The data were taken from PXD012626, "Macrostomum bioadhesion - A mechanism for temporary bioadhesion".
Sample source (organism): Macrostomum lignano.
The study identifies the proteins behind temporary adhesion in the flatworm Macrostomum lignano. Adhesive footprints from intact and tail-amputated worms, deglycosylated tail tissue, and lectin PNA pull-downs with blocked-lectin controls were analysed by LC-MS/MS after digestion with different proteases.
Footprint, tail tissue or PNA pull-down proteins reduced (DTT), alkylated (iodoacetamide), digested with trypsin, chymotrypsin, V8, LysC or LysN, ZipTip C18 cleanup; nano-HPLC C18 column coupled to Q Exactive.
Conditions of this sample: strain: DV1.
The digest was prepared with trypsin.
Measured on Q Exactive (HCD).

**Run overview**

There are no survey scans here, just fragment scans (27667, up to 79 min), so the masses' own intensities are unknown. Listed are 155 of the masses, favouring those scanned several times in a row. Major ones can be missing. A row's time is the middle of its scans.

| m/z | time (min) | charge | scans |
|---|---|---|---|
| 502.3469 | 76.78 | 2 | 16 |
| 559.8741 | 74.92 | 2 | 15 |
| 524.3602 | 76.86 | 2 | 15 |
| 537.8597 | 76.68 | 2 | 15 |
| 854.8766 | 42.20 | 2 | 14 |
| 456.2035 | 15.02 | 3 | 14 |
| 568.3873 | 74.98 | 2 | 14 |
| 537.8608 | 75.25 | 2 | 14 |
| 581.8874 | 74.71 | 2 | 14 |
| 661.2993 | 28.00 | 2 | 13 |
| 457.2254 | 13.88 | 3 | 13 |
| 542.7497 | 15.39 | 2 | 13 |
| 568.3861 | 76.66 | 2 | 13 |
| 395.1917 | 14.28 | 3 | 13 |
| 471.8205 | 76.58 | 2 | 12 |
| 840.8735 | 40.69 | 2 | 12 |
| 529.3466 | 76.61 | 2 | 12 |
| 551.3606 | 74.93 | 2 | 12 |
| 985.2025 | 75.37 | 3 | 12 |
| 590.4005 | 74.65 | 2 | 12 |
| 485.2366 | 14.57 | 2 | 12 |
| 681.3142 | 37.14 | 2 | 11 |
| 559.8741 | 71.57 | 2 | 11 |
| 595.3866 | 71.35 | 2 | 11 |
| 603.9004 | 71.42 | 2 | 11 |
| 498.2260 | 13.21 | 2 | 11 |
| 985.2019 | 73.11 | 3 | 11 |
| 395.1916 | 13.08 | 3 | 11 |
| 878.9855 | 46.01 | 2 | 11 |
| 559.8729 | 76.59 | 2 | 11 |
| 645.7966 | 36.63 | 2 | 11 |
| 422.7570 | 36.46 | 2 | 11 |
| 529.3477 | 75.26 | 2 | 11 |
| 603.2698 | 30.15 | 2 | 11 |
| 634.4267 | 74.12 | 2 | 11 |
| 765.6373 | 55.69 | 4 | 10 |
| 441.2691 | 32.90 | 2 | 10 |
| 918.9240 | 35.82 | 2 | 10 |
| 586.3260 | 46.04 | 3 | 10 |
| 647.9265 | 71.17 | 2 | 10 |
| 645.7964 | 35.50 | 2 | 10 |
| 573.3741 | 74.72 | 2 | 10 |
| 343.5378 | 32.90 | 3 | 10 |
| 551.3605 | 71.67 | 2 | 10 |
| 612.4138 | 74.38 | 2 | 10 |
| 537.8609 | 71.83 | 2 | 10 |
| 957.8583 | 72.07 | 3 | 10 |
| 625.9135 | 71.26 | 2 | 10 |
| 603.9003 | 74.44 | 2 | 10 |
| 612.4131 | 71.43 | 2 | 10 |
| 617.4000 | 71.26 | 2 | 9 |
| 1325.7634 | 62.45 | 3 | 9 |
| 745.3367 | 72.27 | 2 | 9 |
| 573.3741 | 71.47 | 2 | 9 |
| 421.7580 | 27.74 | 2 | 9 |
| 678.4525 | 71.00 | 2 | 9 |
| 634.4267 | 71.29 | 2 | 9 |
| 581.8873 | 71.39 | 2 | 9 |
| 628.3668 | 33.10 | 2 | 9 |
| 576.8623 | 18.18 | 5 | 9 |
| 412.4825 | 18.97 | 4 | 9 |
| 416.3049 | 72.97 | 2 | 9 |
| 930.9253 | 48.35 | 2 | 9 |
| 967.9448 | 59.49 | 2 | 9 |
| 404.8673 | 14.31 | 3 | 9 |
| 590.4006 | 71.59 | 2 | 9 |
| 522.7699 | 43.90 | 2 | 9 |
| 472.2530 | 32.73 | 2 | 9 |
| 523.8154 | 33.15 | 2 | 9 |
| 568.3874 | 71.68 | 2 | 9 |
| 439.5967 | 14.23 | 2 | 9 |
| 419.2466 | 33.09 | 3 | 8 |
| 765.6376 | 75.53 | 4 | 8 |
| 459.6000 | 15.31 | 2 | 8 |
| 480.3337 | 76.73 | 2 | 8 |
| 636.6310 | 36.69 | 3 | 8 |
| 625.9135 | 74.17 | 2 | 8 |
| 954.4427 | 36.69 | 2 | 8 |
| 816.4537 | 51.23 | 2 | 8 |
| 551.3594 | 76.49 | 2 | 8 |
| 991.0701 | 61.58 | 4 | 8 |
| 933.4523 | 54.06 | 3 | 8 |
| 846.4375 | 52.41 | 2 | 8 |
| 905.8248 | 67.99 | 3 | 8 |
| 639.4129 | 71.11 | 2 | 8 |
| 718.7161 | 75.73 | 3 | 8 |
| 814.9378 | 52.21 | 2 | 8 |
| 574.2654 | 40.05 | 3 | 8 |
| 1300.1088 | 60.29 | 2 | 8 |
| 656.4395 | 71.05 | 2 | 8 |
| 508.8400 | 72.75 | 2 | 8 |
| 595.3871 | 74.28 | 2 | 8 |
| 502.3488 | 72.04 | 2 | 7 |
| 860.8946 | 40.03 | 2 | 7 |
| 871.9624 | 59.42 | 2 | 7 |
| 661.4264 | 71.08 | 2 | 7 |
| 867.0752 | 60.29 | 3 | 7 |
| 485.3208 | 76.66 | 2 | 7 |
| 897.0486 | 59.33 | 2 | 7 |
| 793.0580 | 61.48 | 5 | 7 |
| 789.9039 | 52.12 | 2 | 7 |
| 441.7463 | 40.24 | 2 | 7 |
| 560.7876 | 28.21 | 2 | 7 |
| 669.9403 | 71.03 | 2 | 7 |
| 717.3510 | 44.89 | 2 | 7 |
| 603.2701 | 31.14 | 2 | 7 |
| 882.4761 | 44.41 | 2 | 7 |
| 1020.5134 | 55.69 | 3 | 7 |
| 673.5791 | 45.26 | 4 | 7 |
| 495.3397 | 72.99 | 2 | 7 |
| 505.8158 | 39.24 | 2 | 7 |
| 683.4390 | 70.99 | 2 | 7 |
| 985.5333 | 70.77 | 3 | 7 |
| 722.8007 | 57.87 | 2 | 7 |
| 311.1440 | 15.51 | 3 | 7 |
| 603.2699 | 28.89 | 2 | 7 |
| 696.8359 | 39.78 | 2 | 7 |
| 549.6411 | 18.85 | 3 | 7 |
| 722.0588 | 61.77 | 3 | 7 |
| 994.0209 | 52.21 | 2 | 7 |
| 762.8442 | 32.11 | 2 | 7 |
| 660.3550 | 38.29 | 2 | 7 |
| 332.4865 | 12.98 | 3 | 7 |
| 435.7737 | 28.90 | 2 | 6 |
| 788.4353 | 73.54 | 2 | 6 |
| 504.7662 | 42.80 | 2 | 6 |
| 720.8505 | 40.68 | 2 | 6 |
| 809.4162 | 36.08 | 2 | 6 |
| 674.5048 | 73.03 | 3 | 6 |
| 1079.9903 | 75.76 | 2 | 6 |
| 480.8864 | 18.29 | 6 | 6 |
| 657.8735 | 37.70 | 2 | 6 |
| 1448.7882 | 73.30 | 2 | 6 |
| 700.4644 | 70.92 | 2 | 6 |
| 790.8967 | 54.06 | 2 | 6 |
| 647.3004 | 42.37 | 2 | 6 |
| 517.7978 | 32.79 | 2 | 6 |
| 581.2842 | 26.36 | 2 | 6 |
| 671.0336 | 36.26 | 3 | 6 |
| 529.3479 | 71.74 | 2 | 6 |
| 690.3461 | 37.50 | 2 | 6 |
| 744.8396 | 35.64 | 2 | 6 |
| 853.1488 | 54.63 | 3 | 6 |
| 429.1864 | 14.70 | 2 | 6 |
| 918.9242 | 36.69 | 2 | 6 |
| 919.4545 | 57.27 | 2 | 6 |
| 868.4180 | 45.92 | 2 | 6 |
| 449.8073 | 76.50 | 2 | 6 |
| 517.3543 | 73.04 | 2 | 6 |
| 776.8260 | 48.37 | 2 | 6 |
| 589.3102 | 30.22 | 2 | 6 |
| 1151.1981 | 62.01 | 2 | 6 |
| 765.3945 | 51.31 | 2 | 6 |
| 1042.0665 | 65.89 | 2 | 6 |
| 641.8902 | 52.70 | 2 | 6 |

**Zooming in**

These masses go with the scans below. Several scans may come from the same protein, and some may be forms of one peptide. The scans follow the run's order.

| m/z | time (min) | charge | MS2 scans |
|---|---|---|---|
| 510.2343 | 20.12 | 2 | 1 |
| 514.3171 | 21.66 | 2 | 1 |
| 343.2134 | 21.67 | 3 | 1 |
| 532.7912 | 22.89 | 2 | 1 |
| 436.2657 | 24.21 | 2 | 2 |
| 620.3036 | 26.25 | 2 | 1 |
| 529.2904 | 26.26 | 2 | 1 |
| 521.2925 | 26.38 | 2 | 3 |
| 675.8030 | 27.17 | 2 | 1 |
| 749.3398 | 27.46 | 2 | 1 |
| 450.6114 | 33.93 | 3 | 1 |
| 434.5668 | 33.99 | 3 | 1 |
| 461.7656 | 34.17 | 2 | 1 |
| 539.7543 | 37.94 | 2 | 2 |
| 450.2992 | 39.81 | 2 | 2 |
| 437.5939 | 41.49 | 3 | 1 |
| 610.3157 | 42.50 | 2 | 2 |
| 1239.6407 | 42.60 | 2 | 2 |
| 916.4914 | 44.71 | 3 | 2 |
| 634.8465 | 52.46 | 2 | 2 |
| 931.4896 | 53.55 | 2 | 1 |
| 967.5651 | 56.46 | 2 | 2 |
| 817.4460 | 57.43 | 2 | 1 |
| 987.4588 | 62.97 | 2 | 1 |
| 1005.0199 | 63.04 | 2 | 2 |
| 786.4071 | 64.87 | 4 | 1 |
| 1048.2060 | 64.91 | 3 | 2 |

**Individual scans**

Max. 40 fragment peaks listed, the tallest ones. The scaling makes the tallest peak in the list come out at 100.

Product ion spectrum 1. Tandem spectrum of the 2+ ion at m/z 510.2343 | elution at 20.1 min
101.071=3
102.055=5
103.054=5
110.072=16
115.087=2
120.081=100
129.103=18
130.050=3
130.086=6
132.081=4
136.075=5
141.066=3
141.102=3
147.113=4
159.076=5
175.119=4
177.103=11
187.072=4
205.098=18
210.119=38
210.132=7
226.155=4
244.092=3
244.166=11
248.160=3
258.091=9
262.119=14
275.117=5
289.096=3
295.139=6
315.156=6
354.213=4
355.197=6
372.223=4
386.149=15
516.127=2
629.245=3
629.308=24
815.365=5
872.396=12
Interpreted peaks: y1 +K at 147.113 | y2 +P at 244.166 | y3 +Q at 372.223 | y5 +PC[Carbamidomethyl] at 629.308 | y5^2+ at 315.156 | y7 +GE at 815.365 | y8 +G at 872.396 | b2 +FG at 205.098 | b3 +G at 262.119 | y1-18 at 129.103 | y1-17 at 130.086 | y2-18 at 226.155 | y3-18 at 354.213 | y3-17 at 355.197 | a2 at 177.103 | int(GE-28) at 159.076 | int(GE) at 187.072 | int(GGE) at 244.092 | int(PC[Carbamidomethyl]) at 258.091 | int(C[Carbamidomethyl]Q) at 289.096 | int(PC[Carbamidomethyl]Q) at 386.149 | imm Q at 101.071 | imm E at 102.055 | imm F at 120.081
Likeliest peptide: FGGEPC[Carbamidomethyl]QPK - near certain, 99%

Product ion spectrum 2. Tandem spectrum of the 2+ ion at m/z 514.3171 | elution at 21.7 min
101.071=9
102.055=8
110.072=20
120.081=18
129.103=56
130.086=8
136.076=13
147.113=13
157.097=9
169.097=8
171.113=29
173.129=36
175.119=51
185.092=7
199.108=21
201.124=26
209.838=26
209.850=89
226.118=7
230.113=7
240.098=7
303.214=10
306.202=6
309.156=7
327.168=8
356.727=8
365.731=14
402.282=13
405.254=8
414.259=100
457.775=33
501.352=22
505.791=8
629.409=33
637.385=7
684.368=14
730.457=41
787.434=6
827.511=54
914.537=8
Interpreted peaks: y1 +R at 175.119 | y2 +K at 303.214 | y3 +V at 402.282 | y4 +V at 501.352 | y5 +Q at 629.409 | y6 +T at 730.457 | y6^2+ at 365.731 | y7 +P at 827.511 | y7^2+ at 414.259 | y8 +S at 914.537 | y8^2+ at 457.775 | b2 +IS at 201.124 | y6-18^2+ at 356.727 | y7-18^2+ at 405.254 | a2 at 173.129 | int(SP-28) at 157.097 | int(PT-28) at 171.113 | int(SP) at 185.092 | int(PT) at 199.108 | int(TQ) at 230.113 | int(PTQ-18) at 309.156 | int(PTQ) at 327.168 | imm Q at 101.071
Likeliest peptide: ISPTQVVKR - near certain, 99%

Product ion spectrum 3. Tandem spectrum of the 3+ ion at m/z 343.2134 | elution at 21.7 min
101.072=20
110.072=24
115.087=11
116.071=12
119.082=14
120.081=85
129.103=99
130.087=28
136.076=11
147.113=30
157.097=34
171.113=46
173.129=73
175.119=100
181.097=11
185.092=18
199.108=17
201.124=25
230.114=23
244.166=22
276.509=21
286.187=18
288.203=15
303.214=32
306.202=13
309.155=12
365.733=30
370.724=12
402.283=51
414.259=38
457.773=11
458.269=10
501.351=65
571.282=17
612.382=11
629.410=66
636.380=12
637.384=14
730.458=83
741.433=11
Same neutral mass as scan 2, at another charge and at about the same time. Shared peaks include that scan's y2, y3, y4, y5, y6, y6^2+, y7^2+ and y8^2+.
Interpreted peaks: y1 +R at 175.119 | y2 +K at 303.214 | y3 +V at 402.283 | y4 +V at 501.351 | y5 +Q at 629.410 | y6 +T at 730.458 | y6^2+ at 365.733 | y7^2+ +P at 414.259 | y7^3+ at 276.509 | y8^2+ +S at 457.773 | b2 +IS at 201.124 | y2-17 at 286.187 | y5-17 at 612.382 | a2 at 173.129 | int(SP-28) at 157.097 | int(PT-28) at 171.113 | int(PT-18) at 181.097 | int(SP) at 185.092 | int(PT) at 199.108 | int(TQ) at 230.114 | imm Q at 101.072
Likeliest peptide: ISPTQVVKR - near certain, 99%

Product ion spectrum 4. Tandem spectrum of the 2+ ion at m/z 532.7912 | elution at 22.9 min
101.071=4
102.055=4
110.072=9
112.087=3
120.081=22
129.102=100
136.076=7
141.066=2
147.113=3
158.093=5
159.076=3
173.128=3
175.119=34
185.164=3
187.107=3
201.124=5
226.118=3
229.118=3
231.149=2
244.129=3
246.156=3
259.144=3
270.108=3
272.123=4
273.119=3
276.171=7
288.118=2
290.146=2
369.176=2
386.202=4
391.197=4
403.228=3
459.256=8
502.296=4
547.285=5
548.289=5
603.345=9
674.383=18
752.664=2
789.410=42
Interpreted peaks: y1 +R at 175.119 | y2 +D at 290.146 | y3 +I at 403.228 | y4 +V at 502.296 | y5 +T at 603.345 | y6 +A at 674.383 | y7 +D at 789.410 | y8^2+ +K at 459.256 | b2 +FK at 276.171 | b3 +D at 391.197 | y1-17 at 158.093 | y2-17 at 273.119 | y3-17 at 386.202 | b2-17 at 259.144 | int(TV-28) at 173.128 | int(TV) at 201.124 | int(ID) at 229.118 | int(KD) at 244.129 | int(DAT-18) at 270.108 | int(DAT) at 288.118 | imm R-17 at 112.087 | imm F at 120.081
Likeliest peptide: FKDATVIDR - near certain, 99%

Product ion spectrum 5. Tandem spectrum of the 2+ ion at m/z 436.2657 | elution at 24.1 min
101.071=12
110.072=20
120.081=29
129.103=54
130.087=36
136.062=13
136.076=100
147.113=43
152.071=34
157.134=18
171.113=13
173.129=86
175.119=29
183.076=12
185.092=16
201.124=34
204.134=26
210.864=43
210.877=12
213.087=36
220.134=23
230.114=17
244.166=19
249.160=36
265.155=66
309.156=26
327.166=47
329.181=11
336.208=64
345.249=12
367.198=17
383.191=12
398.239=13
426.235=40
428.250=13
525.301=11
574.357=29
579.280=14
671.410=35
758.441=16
Compared with scan 3, the neutral mass is about 156.10 Da lighter. The peaks in common include scan 3's b2. Moved by the same mass, divided by the ion's charge: scan 3's y2 to 147.113 (y1 here), y4 to 345.249 (y3 here), y6 to 574.357 (y5 here), y7^2+ to 336.208 (y6^2+ here).
Interpreted peaks: y1 +K at 147.113 | y3 +VV at 345.249 | y5 +TQ at 574.357 | y6 +P at 671.410 | y6^2+ at 336.208 | y7 +S at 758.441 | b2 +IS at 201.124 | y1-18 at 129.103 | y1-17 at 130.087 | a2 at 173.129 | int(PTQ-18) at 309.156 | int(PTQ) at 327.166 | int(TQV) at 329.181 | int(PTQV) at 426.235 | int(TQVV) at 428.250 | int(PTQVV) at 525.301 | imm Q at 101.071
Likeliest peptide: ISPTQVVK - near certain, 99%

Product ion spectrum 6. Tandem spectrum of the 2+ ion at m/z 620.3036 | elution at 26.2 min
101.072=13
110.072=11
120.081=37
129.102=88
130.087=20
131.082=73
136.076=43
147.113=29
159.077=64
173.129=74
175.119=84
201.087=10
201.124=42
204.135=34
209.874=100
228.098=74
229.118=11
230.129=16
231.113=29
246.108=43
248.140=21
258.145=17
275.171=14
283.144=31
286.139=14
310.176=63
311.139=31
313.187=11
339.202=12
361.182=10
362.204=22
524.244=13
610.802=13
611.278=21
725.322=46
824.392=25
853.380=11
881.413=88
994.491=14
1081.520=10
Interpreted peaks: y1 +R at 175.119 | y3 +AD at 361.182 | y4 +Y at 524.244 | y5 +S at 611.278 | y6 +N at 725.322 | y7 +V at 824.392 | y8 +G at 881.413 | y9 +L at 994.491 | y10 +S at 1081.520 | b2 +SA at 159.077 | b3 +S at 246.108 | b3-18 at 228.098 | a2 at 131.082 | int(SL-28) at 173.129 | int(SL) at 201.124 | int(SLG) at 258.145 | imm Y at 136.076
Likeliest peptide: SASLGVNSYADR - near certain, 99%

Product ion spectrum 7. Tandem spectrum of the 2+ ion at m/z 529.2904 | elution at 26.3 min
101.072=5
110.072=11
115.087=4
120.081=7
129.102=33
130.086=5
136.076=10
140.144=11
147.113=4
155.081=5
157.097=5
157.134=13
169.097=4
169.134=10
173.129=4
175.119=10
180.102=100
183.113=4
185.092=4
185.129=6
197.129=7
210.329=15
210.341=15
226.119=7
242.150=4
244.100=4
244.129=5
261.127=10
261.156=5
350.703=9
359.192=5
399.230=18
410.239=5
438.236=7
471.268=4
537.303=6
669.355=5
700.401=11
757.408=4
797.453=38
Interpreted peaks: y1 +K at 147.113 | y2 +N at 261.156 | y7 at 700.401 | y7^2+ at 350.703 | y8 +P at 797.453 | y8^2+ at 399.230 | b2 +LM[Oxidation] at 261.127 | y1-18 at 129.102 | y1-17 at 130.086 | y2-17 at 244.129 | b2-64 at 197.129 | int(PPGSV) at 438.236 | int(PPGSVV) at 537.303
Likeliest peptide: LM[Oxidation]PPGSVVNK - likely, 65%; or something else - long shot, 35%

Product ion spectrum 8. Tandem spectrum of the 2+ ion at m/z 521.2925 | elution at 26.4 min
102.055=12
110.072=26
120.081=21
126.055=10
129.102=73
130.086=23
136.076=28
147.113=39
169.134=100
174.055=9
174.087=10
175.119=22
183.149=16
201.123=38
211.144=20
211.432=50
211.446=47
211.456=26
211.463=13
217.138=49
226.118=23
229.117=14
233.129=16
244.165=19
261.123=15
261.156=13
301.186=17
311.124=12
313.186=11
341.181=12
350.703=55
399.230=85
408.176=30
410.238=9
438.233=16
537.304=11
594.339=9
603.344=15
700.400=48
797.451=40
Interpreted peaks: y1 +K at 147.113 | y2 +N at 261.156 | y6 at 603.344 | y7 +P at 700.400 | y7^2+ at 350.703 | y8 +P at 797.451 | y8^2+ at 399.230 | y1-18 at 129.102 | y1-17 at 130.086 | a2 at 217.138 | int(VVN) at 313.186 | int(PGSV) at 341.181 | int(PPGSV) at 438.233 | int(PPGSVV) at 537.304
Likeliest peptide: LMPPGSVVNK - very likely, 90%

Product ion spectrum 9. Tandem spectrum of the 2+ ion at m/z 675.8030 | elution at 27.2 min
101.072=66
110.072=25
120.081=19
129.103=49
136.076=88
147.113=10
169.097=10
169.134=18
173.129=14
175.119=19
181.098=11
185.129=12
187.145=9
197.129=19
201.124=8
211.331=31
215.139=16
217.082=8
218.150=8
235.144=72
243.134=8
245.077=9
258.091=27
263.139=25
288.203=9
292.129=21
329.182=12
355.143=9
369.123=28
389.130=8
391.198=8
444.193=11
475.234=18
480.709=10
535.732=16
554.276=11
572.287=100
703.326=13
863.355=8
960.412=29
Interpreted peaks: y1 +K at 147.113 | y2 +A at 218.150 | y4 +PC[Carbamidomethyl] at 475.234 | y5 +P at 572.287 | y6 +M at 703.326 | y7 +C[Carbamidomethyl] at 863.355 | y8 +P at 960.412 | y8^2+ at 480.709 | b2 +VY at 263.139 | b3 +Q at 391.198 | y1-18 at 129.103 | y2-17 at 201.124 | a2 at 235.144 | int(PC[Carbamidomethyl]) at 258.091 | int(YQ) at 292.129 | int(PPC[Carbamidomethyl]) at 355.143 | int(PC[Carbamidomethyl]M) at 389.130 | imm Q at 101.072 | imm Y at 136.076
Likeliest peptide: VYQPC[Carbamidomethyl]MPPC[Carbamidomethyl]AK - near certain, 99%

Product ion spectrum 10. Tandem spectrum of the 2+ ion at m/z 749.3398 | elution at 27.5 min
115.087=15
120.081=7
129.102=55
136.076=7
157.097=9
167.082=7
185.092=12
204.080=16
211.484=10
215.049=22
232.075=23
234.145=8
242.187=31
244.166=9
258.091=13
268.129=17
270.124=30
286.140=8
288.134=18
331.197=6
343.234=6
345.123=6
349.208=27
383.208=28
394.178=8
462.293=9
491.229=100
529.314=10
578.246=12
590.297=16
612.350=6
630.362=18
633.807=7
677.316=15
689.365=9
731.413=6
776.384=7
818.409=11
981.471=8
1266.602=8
Interpreted peaks: y2 +SK at 234.145 | y3 +C[Carbamidomethyl] at 394.178 | y4 +P at 491.229 | y5 +V at 590.297 | y6 +V at 689.365 | y7 +E at 818.409 | y8 +Y at 981.471 | y11 +PST at 1266.602 | y11^2+ at 633.807 | b2 +AC[Carbamidomethyl] at 232.075 | y1-18 at 129.102 | a2 at 204.080 | int(PST-18) at 268.129 | int(PST) at 286.140 | int(C[Carbamidomethyl]PS) at 345.123 | int(PSTYE) at 578.246 | int(PSTYEV) at 677.316 | imm Y at 136.076
Likeliest peptide: AC[Carbamidomethyl]PSTYEVVPC[Carbamidomethyl]SK - near certain, 99%

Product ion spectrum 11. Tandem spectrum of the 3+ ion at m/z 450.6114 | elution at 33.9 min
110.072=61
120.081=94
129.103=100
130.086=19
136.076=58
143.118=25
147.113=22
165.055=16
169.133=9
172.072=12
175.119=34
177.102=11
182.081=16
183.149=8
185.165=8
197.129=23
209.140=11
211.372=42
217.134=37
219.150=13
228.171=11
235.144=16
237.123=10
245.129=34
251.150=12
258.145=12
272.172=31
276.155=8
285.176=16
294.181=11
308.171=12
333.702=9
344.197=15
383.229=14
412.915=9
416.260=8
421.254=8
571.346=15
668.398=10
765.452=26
Interpreted peaks: y1 +K at 147.113 | y2 +E at 276.155 | y5 +PVV at 571.346 | y6 +P at 668.398 | y7 +P at 765.452 | y7^2+ at 383.229 | y11^3+ at 412.915 | y1-18 at 129.103 | y1-17 at 130.086 | y2-18 at 258.145 | a2 at 183.149 | int(PPV) at 294.181 | int(PFV) at 344.197 | imm F at 120.081
Likeliest peptide: IPFVKPPPVVEK - very likely, 90%

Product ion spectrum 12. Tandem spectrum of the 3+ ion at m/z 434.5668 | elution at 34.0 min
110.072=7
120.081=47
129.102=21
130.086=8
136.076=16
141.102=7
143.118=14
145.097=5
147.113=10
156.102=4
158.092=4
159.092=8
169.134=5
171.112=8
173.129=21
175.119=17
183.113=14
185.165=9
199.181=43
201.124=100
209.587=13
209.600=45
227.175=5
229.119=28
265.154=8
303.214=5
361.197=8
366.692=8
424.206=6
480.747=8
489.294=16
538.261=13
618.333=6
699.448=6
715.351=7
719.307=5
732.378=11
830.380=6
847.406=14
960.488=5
Interpreted peaks: y1 +K at 147.113 | y2 +R at 303.214 | y3 +W at 489.294 | y4 +E at 618.333 | y5 +N at 732.378 | y5^2+ at 366.692 | y6 +D at 847.406 | y6^2+ at 424.206 | y7 +L at 960.488 | y7^2+ at 480.747 | y8^2+ +D at 538.261 | b2 +II at 227.175 | y1-18 at 129.102 | y1-17 at 130.086 | y5-17 at 715.351 | y6-17 at 830.380 | a2 at 199.181 | imm W at 159.092
Likeliest peptide: IIDLDNEWRK - near certain, 99%

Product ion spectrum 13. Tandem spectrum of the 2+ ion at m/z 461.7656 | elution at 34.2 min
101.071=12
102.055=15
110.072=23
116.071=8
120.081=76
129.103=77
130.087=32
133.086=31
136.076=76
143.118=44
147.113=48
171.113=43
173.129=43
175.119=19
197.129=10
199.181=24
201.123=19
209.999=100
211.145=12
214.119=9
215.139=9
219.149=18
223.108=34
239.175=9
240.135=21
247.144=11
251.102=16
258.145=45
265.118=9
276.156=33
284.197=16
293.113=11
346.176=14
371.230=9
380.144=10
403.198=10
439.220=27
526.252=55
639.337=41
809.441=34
Interpreted peaks: y1 +K at 147.113 | y2 +E at 276.156 | y3 +Y at 439.220 | y4 +S at 526.252 | y5 +L at 639.337 | y7 +GI at 809.441 | b2 +IG at 171.113 | b3 +I at 284.197 | y1-18 at 129.103 | y1-17 at 130.087 | y2-18 at 258.145 | a2 at 143.118 | int(LS-28) at 173.129 | int(LS) at 201.123 | int(SY-28) at 223.108 | int(SY) at 251.102 | int(YE-28) at 265.118 | int(YE) at 293.113 | int(GILS) at 371.230 | int(SYE) at 380.144 | imm E at 102.055 | imm Y at 136.076
Likeliest peptide: IGILSYEK - near certain, 98%

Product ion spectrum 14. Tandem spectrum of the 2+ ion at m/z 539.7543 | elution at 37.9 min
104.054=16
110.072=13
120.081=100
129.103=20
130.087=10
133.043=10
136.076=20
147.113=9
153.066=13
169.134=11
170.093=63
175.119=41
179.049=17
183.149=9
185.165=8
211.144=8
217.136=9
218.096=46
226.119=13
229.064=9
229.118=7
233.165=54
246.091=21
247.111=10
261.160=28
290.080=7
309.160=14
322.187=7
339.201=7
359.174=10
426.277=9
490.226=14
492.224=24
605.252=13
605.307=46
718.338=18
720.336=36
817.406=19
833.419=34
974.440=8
Interpreted peaks: y1 +R at 175.119 | y4 +GME at 492.224 | y5 +I at 605.307 | y6 +D at 720.336 | y7 +L at 833.419 | b2 +NM at 246.091 | b3 +L at 359.174 | b2-17 at 229.064 | a2 at 218.096 | imm M at 104.054
Likeliest peptide: NMLDIGMER - near certain, 99%

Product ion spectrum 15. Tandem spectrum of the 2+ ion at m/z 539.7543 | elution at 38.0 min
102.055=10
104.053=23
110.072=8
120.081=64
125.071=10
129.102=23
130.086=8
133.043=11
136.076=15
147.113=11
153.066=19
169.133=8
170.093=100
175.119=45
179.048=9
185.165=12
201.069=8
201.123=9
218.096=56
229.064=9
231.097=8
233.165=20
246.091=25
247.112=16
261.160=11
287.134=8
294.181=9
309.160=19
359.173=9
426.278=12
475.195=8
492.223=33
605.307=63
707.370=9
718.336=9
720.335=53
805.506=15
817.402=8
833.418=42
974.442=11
Same precursor as scan 14 and at about the same time. Recurring here: scan 14's b2, b3, y1, y4, y5, y6 and y7.
Interpreted peaks: y1 +R at 175.119 | y4 +GME at 492.223 | y5 +I at 605.307 | y6 +D at 720.335 | y7 +L at 833.418 | b2 +NM at 246.091 | b3 +L at 359.173 | y2-17 at 287.134 | y4-17 at 475.195 | b2-17 at 229.064 | a2 at 218.096 | imm E at 102.055 | imm M at 104.053
Likeliest peptide: NMLDIGMER - near certain, 99%

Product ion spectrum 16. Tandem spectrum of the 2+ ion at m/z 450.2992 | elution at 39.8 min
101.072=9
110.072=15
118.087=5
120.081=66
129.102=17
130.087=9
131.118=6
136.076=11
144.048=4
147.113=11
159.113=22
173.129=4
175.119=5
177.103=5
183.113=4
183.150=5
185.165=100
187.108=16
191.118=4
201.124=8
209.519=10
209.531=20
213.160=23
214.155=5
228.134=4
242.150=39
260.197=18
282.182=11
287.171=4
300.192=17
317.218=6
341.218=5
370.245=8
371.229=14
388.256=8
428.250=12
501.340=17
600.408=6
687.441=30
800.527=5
Interpreted peaks: y1 +K at 147.113 | y2 +L at 260.197 | y3 +Q at 388.256 | y4 +L at 501.340 | y5 +V at 600.408 | y6 +S at 687.441 | y7 +L at 800.527 | b2 +VL at 213.160 | b3 +S at 300.192 | y1-18 at 129.102 | y1-17 at 130.087 | y3-18 at 370.245 | y3-17 at 371.229 | b3-18 at 282.182 | a2 at 185.165 | int(SV-28) at 159.113 | int(LS-28) at 173.129 | int(LS-18) at 183.113 | int(SV) at 187.108 | int(LS) at 201.124 | int(LQ-28) at 214.155 | int(LQ) at 242.150 | int(VLQ) at 341.218 | int(SVLQ) at 428.250 | imm Q at 101.072
Likeliest peptide: VLSVLQLK - near certain, 99%

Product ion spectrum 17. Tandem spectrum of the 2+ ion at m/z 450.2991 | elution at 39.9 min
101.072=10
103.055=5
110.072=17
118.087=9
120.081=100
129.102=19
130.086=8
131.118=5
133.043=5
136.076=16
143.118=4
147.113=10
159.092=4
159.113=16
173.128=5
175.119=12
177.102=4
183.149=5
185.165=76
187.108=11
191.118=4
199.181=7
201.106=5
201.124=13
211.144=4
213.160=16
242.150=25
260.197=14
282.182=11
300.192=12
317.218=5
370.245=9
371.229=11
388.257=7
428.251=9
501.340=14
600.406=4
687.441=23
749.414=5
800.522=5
Same precursor as scan 16 and at about the same time. Shared peaks include scan 16's b3, y1, y2, y3, y4, y5, y6 and y7.
Interpreted peaks: y1 +K at 147.113 | y2 +L at 260.197 | y3 +Q at 388.257 | y4 +L at 501.340 | y5 +V at 600.406 | y6 +S at 687.441 | y7 +L at 800.522 | b2 +VL at 213.160 | b3 +S at 300.192 | y1-18 at 129.102 | y1-17 at 130.086 | y3-18 at 370.245 | y3-17 at 371.229 | b3-18 at 282.182 | a2 at 185.165 | int(SVLQ) at 428.251 | imm Q at 101.072
Likeliest peptide: VLSVLQLK - near certain, 99%

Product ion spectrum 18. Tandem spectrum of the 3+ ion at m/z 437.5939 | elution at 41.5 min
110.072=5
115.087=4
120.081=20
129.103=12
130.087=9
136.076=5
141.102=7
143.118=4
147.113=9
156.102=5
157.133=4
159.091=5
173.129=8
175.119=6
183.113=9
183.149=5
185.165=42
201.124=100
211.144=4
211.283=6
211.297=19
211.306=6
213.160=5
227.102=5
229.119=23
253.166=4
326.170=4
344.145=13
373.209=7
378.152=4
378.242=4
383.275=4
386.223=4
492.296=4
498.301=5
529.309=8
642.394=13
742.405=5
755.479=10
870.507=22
Interpreted peaks: y1 +K at 147.113 | y3 +PE at 373.209 | y4 +R at 529.309 | y5 +L at 642.394 | y6 +L at 755.479 | y6^2+ at 378.242 | y7 +D at 870.507 | y8^2+ +I at 492.296 | b2 +VL at 213.160 | y1-18 at 129.103 | y1-17 at 130.087 | a2 at 185.165 | int(DID) at 344.145 | int(LLR) at 383.275 | int(DLLR) at 498.301
Likeliest peptide: VLDIDLLRPEK - near certain, 99%

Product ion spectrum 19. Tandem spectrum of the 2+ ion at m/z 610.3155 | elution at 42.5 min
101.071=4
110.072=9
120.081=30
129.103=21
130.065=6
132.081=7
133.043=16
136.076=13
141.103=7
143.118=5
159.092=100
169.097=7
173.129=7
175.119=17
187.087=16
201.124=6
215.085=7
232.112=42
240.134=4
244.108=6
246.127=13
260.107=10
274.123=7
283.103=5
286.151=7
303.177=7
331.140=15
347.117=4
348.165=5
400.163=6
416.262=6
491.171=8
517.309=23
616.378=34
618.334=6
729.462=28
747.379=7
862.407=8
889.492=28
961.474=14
Interpreted peaks: y1 +R at 175.119 | y2 +Q at 303.177 | y3 +L at 416.262 | y4 +T at 517.309 | y5 +V at 616.378 | y6 +I at 729.462 | y7 +C[Carbamidomethyl] at 889.492 | b3 +SGW at 331.140 | b4 +C[Carbamidomethyl] at 491.171 | y2-17 at 286.151 | int(VT-28) at 173.129 | int(VT) at 201.124 | int(GW) at 244.108 | int(C[Carbamidomethyl]I-28) at 246.127 | int(C[Carbamidomethyl]I) at 274.123 | int(WC[Carbamidomethyl]) at 347.117 | imm Q at 101.071 | imm C(cam) at 133.043 | imm W at 159.092
Likeliest peptide: SGWC[Carbamidomethyl]IVTLQR - near certain, 99%

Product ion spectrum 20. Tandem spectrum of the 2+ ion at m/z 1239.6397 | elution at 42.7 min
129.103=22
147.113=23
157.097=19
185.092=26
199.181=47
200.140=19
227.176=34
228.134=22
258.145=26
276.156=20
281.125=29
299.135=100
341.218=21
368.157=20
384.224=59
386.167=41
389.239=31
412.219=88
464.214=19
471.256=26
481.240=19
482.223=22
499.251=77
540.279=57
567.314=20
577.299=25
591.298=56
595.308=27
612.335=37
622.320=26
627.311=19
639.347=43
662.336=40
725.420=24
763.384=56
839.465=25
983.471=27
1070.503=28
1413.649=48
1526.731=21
Interpreted peaks: y1 +K at 147.113 | y2 +E at 276.156 | y3 +L at 389.239 | y5 +SD at 591.298 | y6 +A at 662.336 | y7 +T at 763.384 | y9 +GY at 983.471 | y10 +S at 1070.503 | y14 at 1413.649 | y15 +I at 1526.731 | b2 +II at 227.176 | b6 at 612.335 | b7 +I at 725.420 | y1-18 at 129.103 | y2-18 at 258.145 | b6-17 at 595.308 | a2 at 199.181 | int(IGG) at 228.134 | int(PSN-18) at 281.125 | int(PSN) at 299.135 | int(IQV) at 341.218 | int(SPSN) at 386.167 | int(PSNI) at 412.219 | int(PSNIQ) at 540.279 | int(PSNIQV) at 639.347
Likeliest peptide: IISPSNIQVIGGTQSGYTASDLEK - near certain, 99%

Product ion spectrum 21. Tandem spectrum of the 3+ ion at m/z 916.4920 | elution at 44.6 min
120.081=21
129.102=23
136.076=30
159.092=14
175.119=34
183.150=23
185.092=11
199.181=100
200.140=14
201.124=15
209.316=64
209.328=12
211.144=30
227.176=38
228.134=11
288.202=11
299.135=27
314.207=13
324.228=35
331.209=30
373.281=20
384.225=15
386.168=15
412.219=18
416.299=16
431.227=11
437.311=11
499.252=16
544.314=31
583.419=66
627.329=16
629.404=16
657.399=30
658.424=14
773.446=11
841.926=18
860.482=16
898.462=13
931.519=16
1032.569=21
Against scan 20, the neutral mass is about 269.19 Da heavier. Shared peaks include scan 20's b2. Moved by the same mass: that scan's y1 to 416.299 (y3 here), y3 to 658.424 (y5 here), y5 to 860.482 (y7 here), y6 to 931.519 (y8 here), y7 to 1032.569 (y9 here).
Interpreted peaks: y1 +R at 175.119 | y2 +L at 288.202 | y3 +K at 416.299 | y5 +LE at 658.424 | y6 +D at 773.446 | y7 +S at 860.482 | y8 +A at 931.519 | y9 +T at 1032.569 | y16^2+ at 841.926 | y17^2+ +I at 898.462 | b2 +II at 227.176 | b3 +S at 314.207 | y3-17^2+ at 200.140 | a2 at 199.181 | int(IGG) at 228.134 | int(PSN) at 299.135 | int(SPSN) at 386.168 | int(PSNI) at 412.219 | imm Y at 136.076
Likeliest peptide: IISPSNIQVIGGTQSGYTASDLEKLR - very likely, 90%

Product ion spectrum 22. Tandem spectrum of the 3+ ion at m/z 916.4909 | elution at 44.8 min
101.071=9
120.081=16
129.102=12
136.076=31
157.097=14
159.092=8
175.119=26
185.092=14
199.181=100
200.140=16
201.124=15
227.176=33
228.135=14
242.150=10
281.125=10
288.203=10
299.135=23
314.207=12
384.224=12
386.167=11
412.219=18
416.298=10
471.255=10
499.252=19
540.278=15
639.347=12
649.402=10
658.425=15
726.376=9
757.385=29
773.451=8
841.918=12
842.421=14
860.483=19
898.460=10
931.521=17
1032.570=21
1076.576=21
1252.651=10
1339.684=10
The same precursor as scan 21 and at about the same time. The peaks in common include scan 21's y3, y5, y6, y7, y8, y9, y16^2+ and y17^2+.
Interpreted peaks: y1 +R at 175.119 | y2 +L at 288.203 | y3 +K at 416.298 | y5 +LE at 658.425 | y6 +D at 773.451 | y7 +S at 860.483 | y8 +A at 931.521 | y9 +T at 1032.570 | y11 +GY at 1252.651 | y12 +S at 1339.684 | y16^2+ at 841.918 | y17^2+ +I at 898.460 | b2 +II at 227.176 | b3 +S at 314.207 | y3-17^2+ at 200.140 | a2 at 199.181 | int(SP-28) at 157.097 | int(SP) at 185.092 | int(IS) at 201.124 | int(NI) at 228.135 | int(IQ) at 242.150 | int(PSN-18) at 281.125 | int(PSN) at 299.135 | int(SPSN) at 386.167 | int(PSNI) at 412.219 | int(PSNIQ) at 540.278 | int(PSNIQV) at 639.347 | imm Q at 101.071 | imm Y at 136.076 | y16^2+ isotope at 842.421
Likeliest peptide: IISPSNIQVIGGTQSGYTASDLEKLR - near certain, 99%

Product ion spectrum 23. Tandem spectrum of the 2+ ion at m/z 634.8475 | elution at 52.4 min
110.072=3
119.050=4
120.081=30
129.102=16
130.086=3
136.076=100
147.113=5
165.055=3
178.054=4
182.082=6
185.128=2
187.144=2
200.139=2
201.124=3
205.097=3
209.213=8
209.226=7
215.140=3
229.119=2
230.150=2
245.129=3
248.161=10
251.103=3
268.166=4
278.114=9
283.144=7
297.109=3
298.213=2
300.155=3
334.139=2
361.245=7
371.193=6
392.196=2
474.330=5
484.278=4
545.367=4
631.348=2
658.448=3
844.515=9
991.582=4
Interpreted peaks: y1 +K at 147.113 | y2 +T at 248.161 | y3 +L at 361.245 | y4 +L at 474.330 | y5 +A at 545.367 | y6 +L at 658.448 | y8 +GE at 844.515 | y9 +F at 991.582 | b3 +GGY at 278.114 | y1-18 at 129.102 | y1-17 at 130.086 | y2-18 at 230.150 | int(LA) at 185.128 | int(LT-28) at 187.144 | int(FG) at 205.097 | int(LT) at 215.140 | int(LAL) at 298.213 | int(GEL) at 300.155 | int(FGE) at 334.139 | int(GELA) at 371.193 | imm F at 120.081 | imm Y at 136.076
Likeliest peptide: GGYFGELALLTK - near certain, 99%

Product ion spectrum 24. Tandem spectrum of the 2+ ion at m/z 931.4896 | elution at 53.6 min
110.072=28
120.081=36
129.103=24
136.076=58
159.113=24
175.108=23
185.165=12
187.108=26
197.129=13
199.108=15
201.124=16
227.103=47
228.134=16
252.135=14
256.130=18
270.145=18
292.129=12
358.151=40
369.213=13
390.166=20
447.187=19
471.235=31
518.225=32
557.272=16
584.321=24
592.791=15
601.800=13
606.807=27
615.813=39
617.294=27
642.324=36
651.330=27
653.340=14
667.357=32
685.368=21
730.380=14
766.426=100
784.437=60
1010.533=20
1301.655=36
Interpreted peaks: y2 +VG at 175.108 | b3 +GYH at 358.151 | b4 +L at 471.235 | b5 +L at 584.321 | b6 +T at 685.368 | b7 +V at 784.437 | b9 +PE at 1010.533 | b11^2+ +YG at 615.813 | b12 +A at 1301.655 | b12^2+ at 651.330 | b6-18 at 667.357 | b7-18 at 766.426 | b11-18^2+ at 606.807 | b12-18^2+ at 642.324 | int(SV-28) at 159.113 | int(SV) at 187.108 | int(VP) at 197.129 | int(PE-28) at 199.108 | int(TV) at 201.124 | int(PE) at 227.103 | int(GAV) at 228.134 | int(YGA) at 292.129 | int(PEY) at 390.166 | int(PEYG) at 447.187 | int(PEYGA) at 518.225 | int(PEYGAV) at 617.294 | imm H at 110.072 | imm Y at 136.076
Likeliest peptide: GYHLLTVPEYGAVLSSVG - near certain, 99%

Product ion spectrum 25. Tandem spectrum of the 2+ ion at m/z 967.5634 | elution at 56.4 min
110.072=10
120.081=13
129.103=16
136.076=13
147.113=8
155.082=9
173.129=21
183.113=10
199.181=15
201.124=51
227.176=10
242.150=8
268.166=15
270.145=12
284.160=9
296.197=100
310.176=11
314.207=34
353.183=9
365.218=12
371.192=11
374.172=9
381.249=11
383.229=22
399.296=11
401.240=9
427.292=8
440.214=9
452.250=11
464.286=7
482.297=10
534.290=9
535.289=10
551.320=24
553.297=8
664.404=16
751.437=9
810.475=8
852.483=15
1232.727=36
Interpreted peaks: y1 +K at 147.113 | y2 +Y at 310.176 | y4 +QL at 551.320 | y5 +I at 664.404 | y6 +S at 751.437 | y7 +T at 852.483 | y11 at 1232.727 | b2 +LS at 201.124 | b3 +I at 314.207 | b4 +I at 427.292 | y1-18 at 129.103 | y4-17 at 534.290 | b2-18 at 183.113 | b3-18 at 296.197 | a2 at 173.129 | a4 at 399.296 | int(PG) at 155.082 | int(II-28) at 199.181 | int(II) at 227.176 | int(IQ) at 242.150 | int(PGL) at 268.166 | int(PGLI) at 381.249 | int(SIIS) at 401.240 | int(PGLIT) at 482.297 | imm Y at 136.076
Likeliest peptide: LSIISSTPGLITSIQLYK - near certain, 99%

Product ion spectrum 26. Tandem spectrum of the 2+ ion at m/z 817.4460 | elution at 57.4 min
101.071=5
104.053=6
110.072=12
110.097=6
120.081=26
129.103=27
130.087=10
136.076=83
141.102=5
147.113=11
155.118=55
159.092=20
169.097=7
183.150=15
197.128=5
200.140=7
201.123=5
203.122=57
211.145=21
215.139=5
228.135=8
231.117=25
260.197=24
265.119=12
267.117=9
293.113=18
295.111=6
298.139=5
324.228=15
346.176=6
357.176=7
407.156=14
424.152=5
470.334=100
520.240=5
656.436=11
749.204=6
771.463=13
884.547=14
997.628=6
Interpreted peaks: y1 +K at 147.113 | y2 +L at 260.197 | y4 +PL at 470.334 | y6 +SV at 656.436 | y7 +D at 771.463 | y8 +I at 884.547 | y9 +L at 997.628 | b2 +VM at 231.117 | y1-18 at 129.103 | y1-17 at 130.087 | a2 at 203.122 | int(PL-28) at 183.150 | int(VP) at 197.128 | int(NL-28) at 200.140 | int(PL) at 211.145 | int(NL) at 228.135 | int(YE-28) at 265.119 | int(MY-28) at 267.117 | int(YE) at 293.113 | int(MY) at 295.111 | int(PLL) at 324.228 | int(ENL) at 357.176 | int(YEN) at 407.156 | int(MYE) at 424.152 | int(YENL) at 520.240 | imm M at 104.053 | imm Y at 136.076
Likeliest peptide: VMYENLIDSVPLLK - near certain, 99%

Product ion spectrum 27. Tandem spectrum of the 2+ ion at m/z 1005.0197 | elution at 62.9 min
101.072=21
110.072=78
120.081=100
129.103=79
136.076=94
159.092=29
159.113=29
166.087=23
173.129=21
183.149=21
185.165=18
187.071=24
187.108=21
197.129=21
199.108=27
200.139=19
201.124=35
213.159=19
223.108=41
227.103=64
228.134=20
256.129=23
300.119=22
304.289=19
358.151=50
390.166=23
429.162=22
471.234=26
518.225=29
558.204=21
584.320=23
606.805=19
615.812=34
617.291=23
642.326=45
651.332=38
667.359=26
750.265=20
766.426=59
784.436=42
Relative to scan 24, the neutral mass is about 147.06 Da heavier. Recurring here: that scan's b3, b4, b5, b7, b11^2+ and b12^2+.
Interpreted peaks: y1 +F at 166.087 | y2 +G at 223.108 | b3 +GYH at 358.151 | b4 +L at 471.234 | b5 +L at 584.320 | b7 +TV at 784.436 | b11^2+ at 615.812 | b12^2+ +A at 651.332 | b6-18 at 667.359 | b7-18 at 766.426 | b11-18^2+ at 606.805 | b12-18^2+ at 642.326 | int(SV-28) at 159.113 | int(TV-28) at 173.129 | int(VL-28) at 185.165 | int(SV) at 187.108 | int(VP) at 197.129 | int(PE-28) at 199.108 | int(TV) at 201.124 | int(VL) at 213.159 | int(PE) at 227.103 | int(GAV) at 228.134 | int(PEY) at 390.166 | int(PEYGA) at 518.225 | int(PEYGAV) at 617.291 | imm H at 110.072 | imm F at 120.081 | imm Y at 136.076
Likeliest peptide: GYHLLTVPEYGAVLSSVGF - very likely, 90%

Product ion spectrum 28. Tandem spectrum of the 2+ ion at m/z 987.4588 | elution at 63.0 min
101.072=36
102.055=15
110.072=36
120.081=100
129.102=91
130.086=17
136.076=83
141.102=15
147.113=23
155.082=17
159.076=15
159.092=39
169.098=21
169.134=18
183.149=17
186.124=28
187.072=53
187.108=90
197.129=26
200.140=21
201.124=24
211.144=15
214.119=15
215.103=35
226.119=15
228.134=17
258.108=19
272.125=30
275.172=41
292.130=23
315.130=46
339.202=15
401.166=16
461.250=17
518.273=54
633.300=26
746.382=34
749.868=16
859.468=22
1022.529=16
Interpreted peaks: y1 +K at 147.113 | y3 +GA at 275.172 | y4 +W at 461.250 | y5 +G at 518.273 | y6 +D at 633.300 | y7 +L at 746.382 | y8 +I at 859.468 | y9 +Y at 1022.529 | b2 +DV at 215.103 | b3 +G at 272.125 | b4 +E at 401.166 | y1-18 at 129.102 | y1-17 at 130.086 | y2-18 at 200.140 | y2-17 at 201.124 | a2 at 187.108 | int(GE-28) at 159.076 | int(GE) at 187.072 | int(EQ) at 258.108 | int(YQ) at 292.130 | int(GEQ) at 315.130 | imm Q at 101.072 | imm E at 102.055 | imm Y at 136.076 | imm W at 159.092
Likeliest peptide: DVGEQMYQYILDGWGAK as its M+1 isotope - near certain, 98%

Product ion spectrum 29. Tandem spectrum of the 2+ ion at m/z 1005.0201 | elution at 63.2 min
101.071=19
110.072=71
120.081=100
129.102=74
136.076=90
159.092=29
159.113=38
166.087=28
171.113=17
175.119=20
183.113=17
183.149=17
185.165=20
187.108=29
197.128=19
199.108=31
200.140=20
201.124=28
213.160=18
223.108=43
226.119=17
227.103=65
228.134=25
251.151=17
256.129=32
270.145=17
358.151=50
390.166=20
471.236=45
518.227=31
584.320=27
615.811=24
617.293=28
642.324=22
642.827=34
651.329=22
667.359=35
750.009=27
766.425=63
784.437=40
The same precursor as scan 27 and at about the same time. Recurring here: scan 27's b3, b4, b5, b7, b11^2+, b12^2+, y1 and y2.
Interpreted peaks: y1 +F at 166.087 | y2 +G at 223.108 | b3 +GYH at 358.151 | b4 +L at 471.236 | b5 +L at 584.320 | b7 +TV at 784.437 | b11^2+ at 615.811 | b12^2+ +A at 651.329 | b6-18 at 667.359 | b7-18 at 766.425 | b12-18^2+ at 642.324 | int(SV-28) at 159.113 | int(AV) at 171.113 | int(TV-18) at 183.113 | int(VL-28) at 185.165 | int(SV) at 187.108 | int(VP) at 197.128 | int(PE-28) at 199.108 | int(TV) at 201.124 | int(VL) at 213.160 | int(PE) at 227.103 | int(GAV) at 228.134 | int(HL) at 251.151 | int(PEY) at 390.166 | int(PEYGA) at 518.227 | int(PEYGAV) at 617.293 | imm H at 110.072 | imm F at 120.081 | imm Y at 136.076
Likeliest peptide: GYHLLTVPEYGAVLSSVGF - very likely, 90%

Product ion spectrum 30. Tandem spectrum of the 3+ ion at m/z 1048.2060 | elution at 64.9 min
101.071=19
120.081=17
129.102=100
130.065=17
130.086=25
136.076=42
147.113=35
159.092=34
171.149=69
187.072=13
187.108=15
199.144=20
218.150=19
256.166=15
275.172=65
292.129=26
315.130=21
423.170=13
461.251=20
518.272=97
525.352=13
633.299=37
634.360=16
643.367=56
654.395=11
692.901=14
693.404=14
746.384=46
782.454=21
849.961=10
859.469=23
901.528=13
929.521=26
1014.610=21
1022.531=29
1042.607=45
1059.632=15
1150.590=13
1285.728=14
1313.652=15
Interpreted peaks: y1 +K at 147.113 | y2 +A at 218.150 | y3 +G at 275.172 | y4 +W at 461.251 | y5 +G at 518.272 | y6 +D at 633.299 | y7 +L at 746.384 | y8 +I at 859.469 | y9 +Y at 1022.531 | y10 +Q at 1150.590 | y11 +Y at 1313.652 | b2 +VV at 199.144 | b3 +G at 256.166 | b5 +LR at 525.352 | b6 +E at 654.395 | b7 +Q at 782.454 | b8 +F at 929.521 | b9 +L at 1042.607 | b11 +KD at 1285.728 | b11^2+ at 643.367 | b12^2+ +V at 692.901 | b15^2+ +GEQ at 849.961 | y1-18 at 129.102 | y1-17 at 130.086 | b11-18^2+ at 634.360 | a2 at 171.149 | a8 at 901.528 | a9 at 1014.610 | int(GE) at 187.072 | int(YQ) at 292.129 | int(GEQ) at 315.130 | int(QMY) at 423.170 | imm Q at 101.071 | imm F at 120.081 | imm Y at 136.076 | imm W at 159.092 | b12^2+ isotope at 693.404
Likeliest peptide: VVGLREQFLKDVGEQMYQYILDGWGAK - near certain, 99%

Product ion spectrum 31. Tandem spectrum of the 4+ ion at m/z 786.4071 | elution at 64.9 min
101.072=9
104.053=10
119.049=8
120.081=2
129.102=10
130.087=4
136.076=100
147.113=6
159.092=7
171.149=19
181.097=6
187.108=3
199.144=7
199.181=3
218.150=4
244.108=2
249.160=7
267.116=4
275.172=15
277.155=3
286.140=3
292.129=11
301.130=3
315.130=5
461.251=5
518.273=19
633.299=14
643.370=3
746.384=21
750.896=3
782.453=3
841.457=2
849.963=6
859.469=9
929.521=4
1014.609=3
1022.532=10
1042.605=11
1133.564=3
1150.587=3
The same neutral mass as scan 30, in a different charge state and at about the same time. Recurring here: that scan's y3, y4, y5, y6, y7, y8, y9 and y10.
Interpreted peaks: y1 +K at 147.113 | y2 +A at 218.150 | y3 +G at 275.172 | y4 +W at 461.251 | y5 +G at 518.273 | y6 +D at 633.299 | y7 +L at 746.384 | y8 +I at 859.469 | y9 +Y at 1022.532 | y10 +Q at 1150.587 | b2 +VV at 199.144 | b7 at 782.453 | b8 +F at 929.521 | b9 +L at 1042.605 | b11^2+ +KD at 643.370 | b15^2+ at 849.963 | y1-18 at 129.102 | y1-17 at 130.087 | y8-18 at 841.457 | y10-17 at 1133.564 | a2 at 171.149 | a9 at 1014.609 | int(GW) at 244.108 | int(YI-28) at 249.160 | int(YI) at 277.155 | int(VGE) at 286.140 | int(YQ) at 292.129 | int(GWG) at 301.130 | int(GEQ) at 315.130 | imm Q at 101.072 | imm M at 104.053 | imm F at 120.081 | imm Y at 136.076 | imm W at 159.092
Likeliest peptide: VVGLREQFLKDVGEQMYQYILDGWGAK - near certain, 99%

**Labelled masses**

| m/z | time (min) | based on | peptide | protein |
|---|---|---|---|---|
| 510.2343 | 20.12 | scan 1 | FGGEPC[Carbamidomethyl]QPK | SCO-spondin (A0A267FNX5) |
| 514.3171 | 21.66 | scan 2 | ISPTQVVKR | SCO-spondin (A0A267FNX5) |
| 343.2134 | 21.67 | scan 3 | ISPTQVVKR | SCO-spondin (A0A267FNX5) |
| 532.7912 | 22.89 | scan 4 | FKDATVIDR | serine--tRNA ligase (A0A1I8JMP1) |
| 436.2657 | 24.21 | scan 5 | ISPTQVVK | SCO-spondin (A0A267FNX5) |
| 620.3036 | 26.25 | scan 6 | SASLGVNSYADR | SCO-spondin (A0A267FNX5) |
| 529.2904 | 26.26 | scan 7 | LM[Oxidation]PPGSVVNK (uncertain) | SCO-spondin (A0A267FNX5), if the peptide is right |
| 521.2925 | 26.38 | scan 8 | LMPPGSVVNK | SCO-spondin (A0A267FNX5) |
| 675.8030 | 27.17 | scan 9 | VYQPC[Carbamidomethyl]MPPC[Carbamidomethyl]AK | SCO-spondin (A0A267FNX5) |
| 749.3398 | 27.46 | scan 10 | AC[Carbamidomethyl]PSTYEVVPC[Carbamidomethyl]SK | SCO-spondin (A0A267FNX5) |
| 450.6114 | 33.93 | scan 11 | IPFVKPPPVVEK | serine--tRNA ligase (A0A1I8JMP1) |
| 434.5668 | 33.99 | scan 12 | IIDLDNEWRK | serine--tRNA ligase (A0A1I8JMP1) |
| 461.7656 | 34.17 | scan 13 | IGILSYEK | phosphoethanolamine N-methyltransferase (A0A267FYY4) |
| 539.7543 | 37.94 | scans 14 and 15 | NMLDIGMER | phosphoethanolamine N-methyltransferase (A0A267FYY4) |
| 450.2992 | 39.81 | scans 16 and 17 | VLSVLQLK | serine--tRNA ligase (A0A1I8JMP1) |
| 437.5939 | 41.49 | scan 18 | VLDIDLLRPEK | serine--tRNA ligase (A0A1I8JMP1) |
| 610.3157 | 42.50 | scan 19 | SGWC[Carbamidomethyl]IVTLQR | SCO-spondin (A0A267FNX5) |
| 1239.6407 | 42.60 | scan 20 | IISPSNIQVIGGTQSGYTASDLEK | SCO-spondin (A0A267FNX5) |
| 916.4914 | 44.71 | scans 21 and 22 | IISPSNIQVIGGTQSGYTASDLEKLR | SCO-spondin (A0A267FNX5) |
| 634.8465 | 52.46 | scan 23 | GGYFGELALLTK | cAMP-dependent protein kinase type II regulatory subunit (A0A267DR91) |
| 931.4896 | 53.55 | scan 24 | GYHLLTVPEYGAVLSSVG | phosphoethanolamine N-methyltransferase (A0A267FYY4) |
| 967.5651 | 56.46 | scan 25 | LSIISSTPGLITSIQLYK | a variant or close relative of SCO-spondin (A0A267FNX5) |
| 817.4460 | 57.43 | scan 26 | VMYENLIDSVPLLK | cAMP-dependent protein kinase type II regulatory subunit (A0A267DR91) |
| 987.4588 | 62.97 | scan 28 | DVGEQMYQYILDGWGAK as its M+1 isotope | phosphoethanolamine N-methyltransferase (A0A267FYY4) |
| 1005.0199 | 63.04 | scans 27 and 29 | GYHLLTVPEYGAVLSSVGF | phosphoethanolamine N-methyltransferase (A0A267FYY4) |
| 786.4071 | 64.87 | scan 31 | VVGLREQFLKDVGEQMYQYILDGWGAK | phosphoethanolamine N-methyltransferase (A0A267FYY4) |
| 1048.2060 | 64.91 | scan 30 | VVGLREQFLKDVGEQMYQYILDGWGAK | phosphoethanolamine N-methyltransferase (A0A267FYY4) |

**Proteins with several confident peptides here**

- Scans 1, 2, 3, 5, 6, 8, 9, 10, 19, 20, 21, 22 and 25: 11 peptides of SCO-spondin (BOX15_Mlig000138g1, A0A267FNX5) or of its close relatives. Scan 7 may belong here too.
- Scans 4, 11, 12, 16, 17 and 18: 5 peptides of serine--tRNA ligase (A0A1I8JMP1). These scans cover residues 2-12, 27-45, 98-105 and 468-479 of its 484 residues.
- Scans 13, 14, 15, 24, 27, 28, 29, 30 and 31: 6 peptides of phosphoethanolamine N-methyltransferase (BOX15_Mlig025765g3, A0A267FYY4). These scans cover residues 22-29, 89-97, 185-203 and 226-252 of its 272 residues.
- Scans 23 and 26: 2 peptides of cAMP-dependent protein kinase type II regulatory subunit (BOX15_Mlig011871g1, A0A267DR91). These scans cover residues 237-250 and 314-325 of its 386 residues.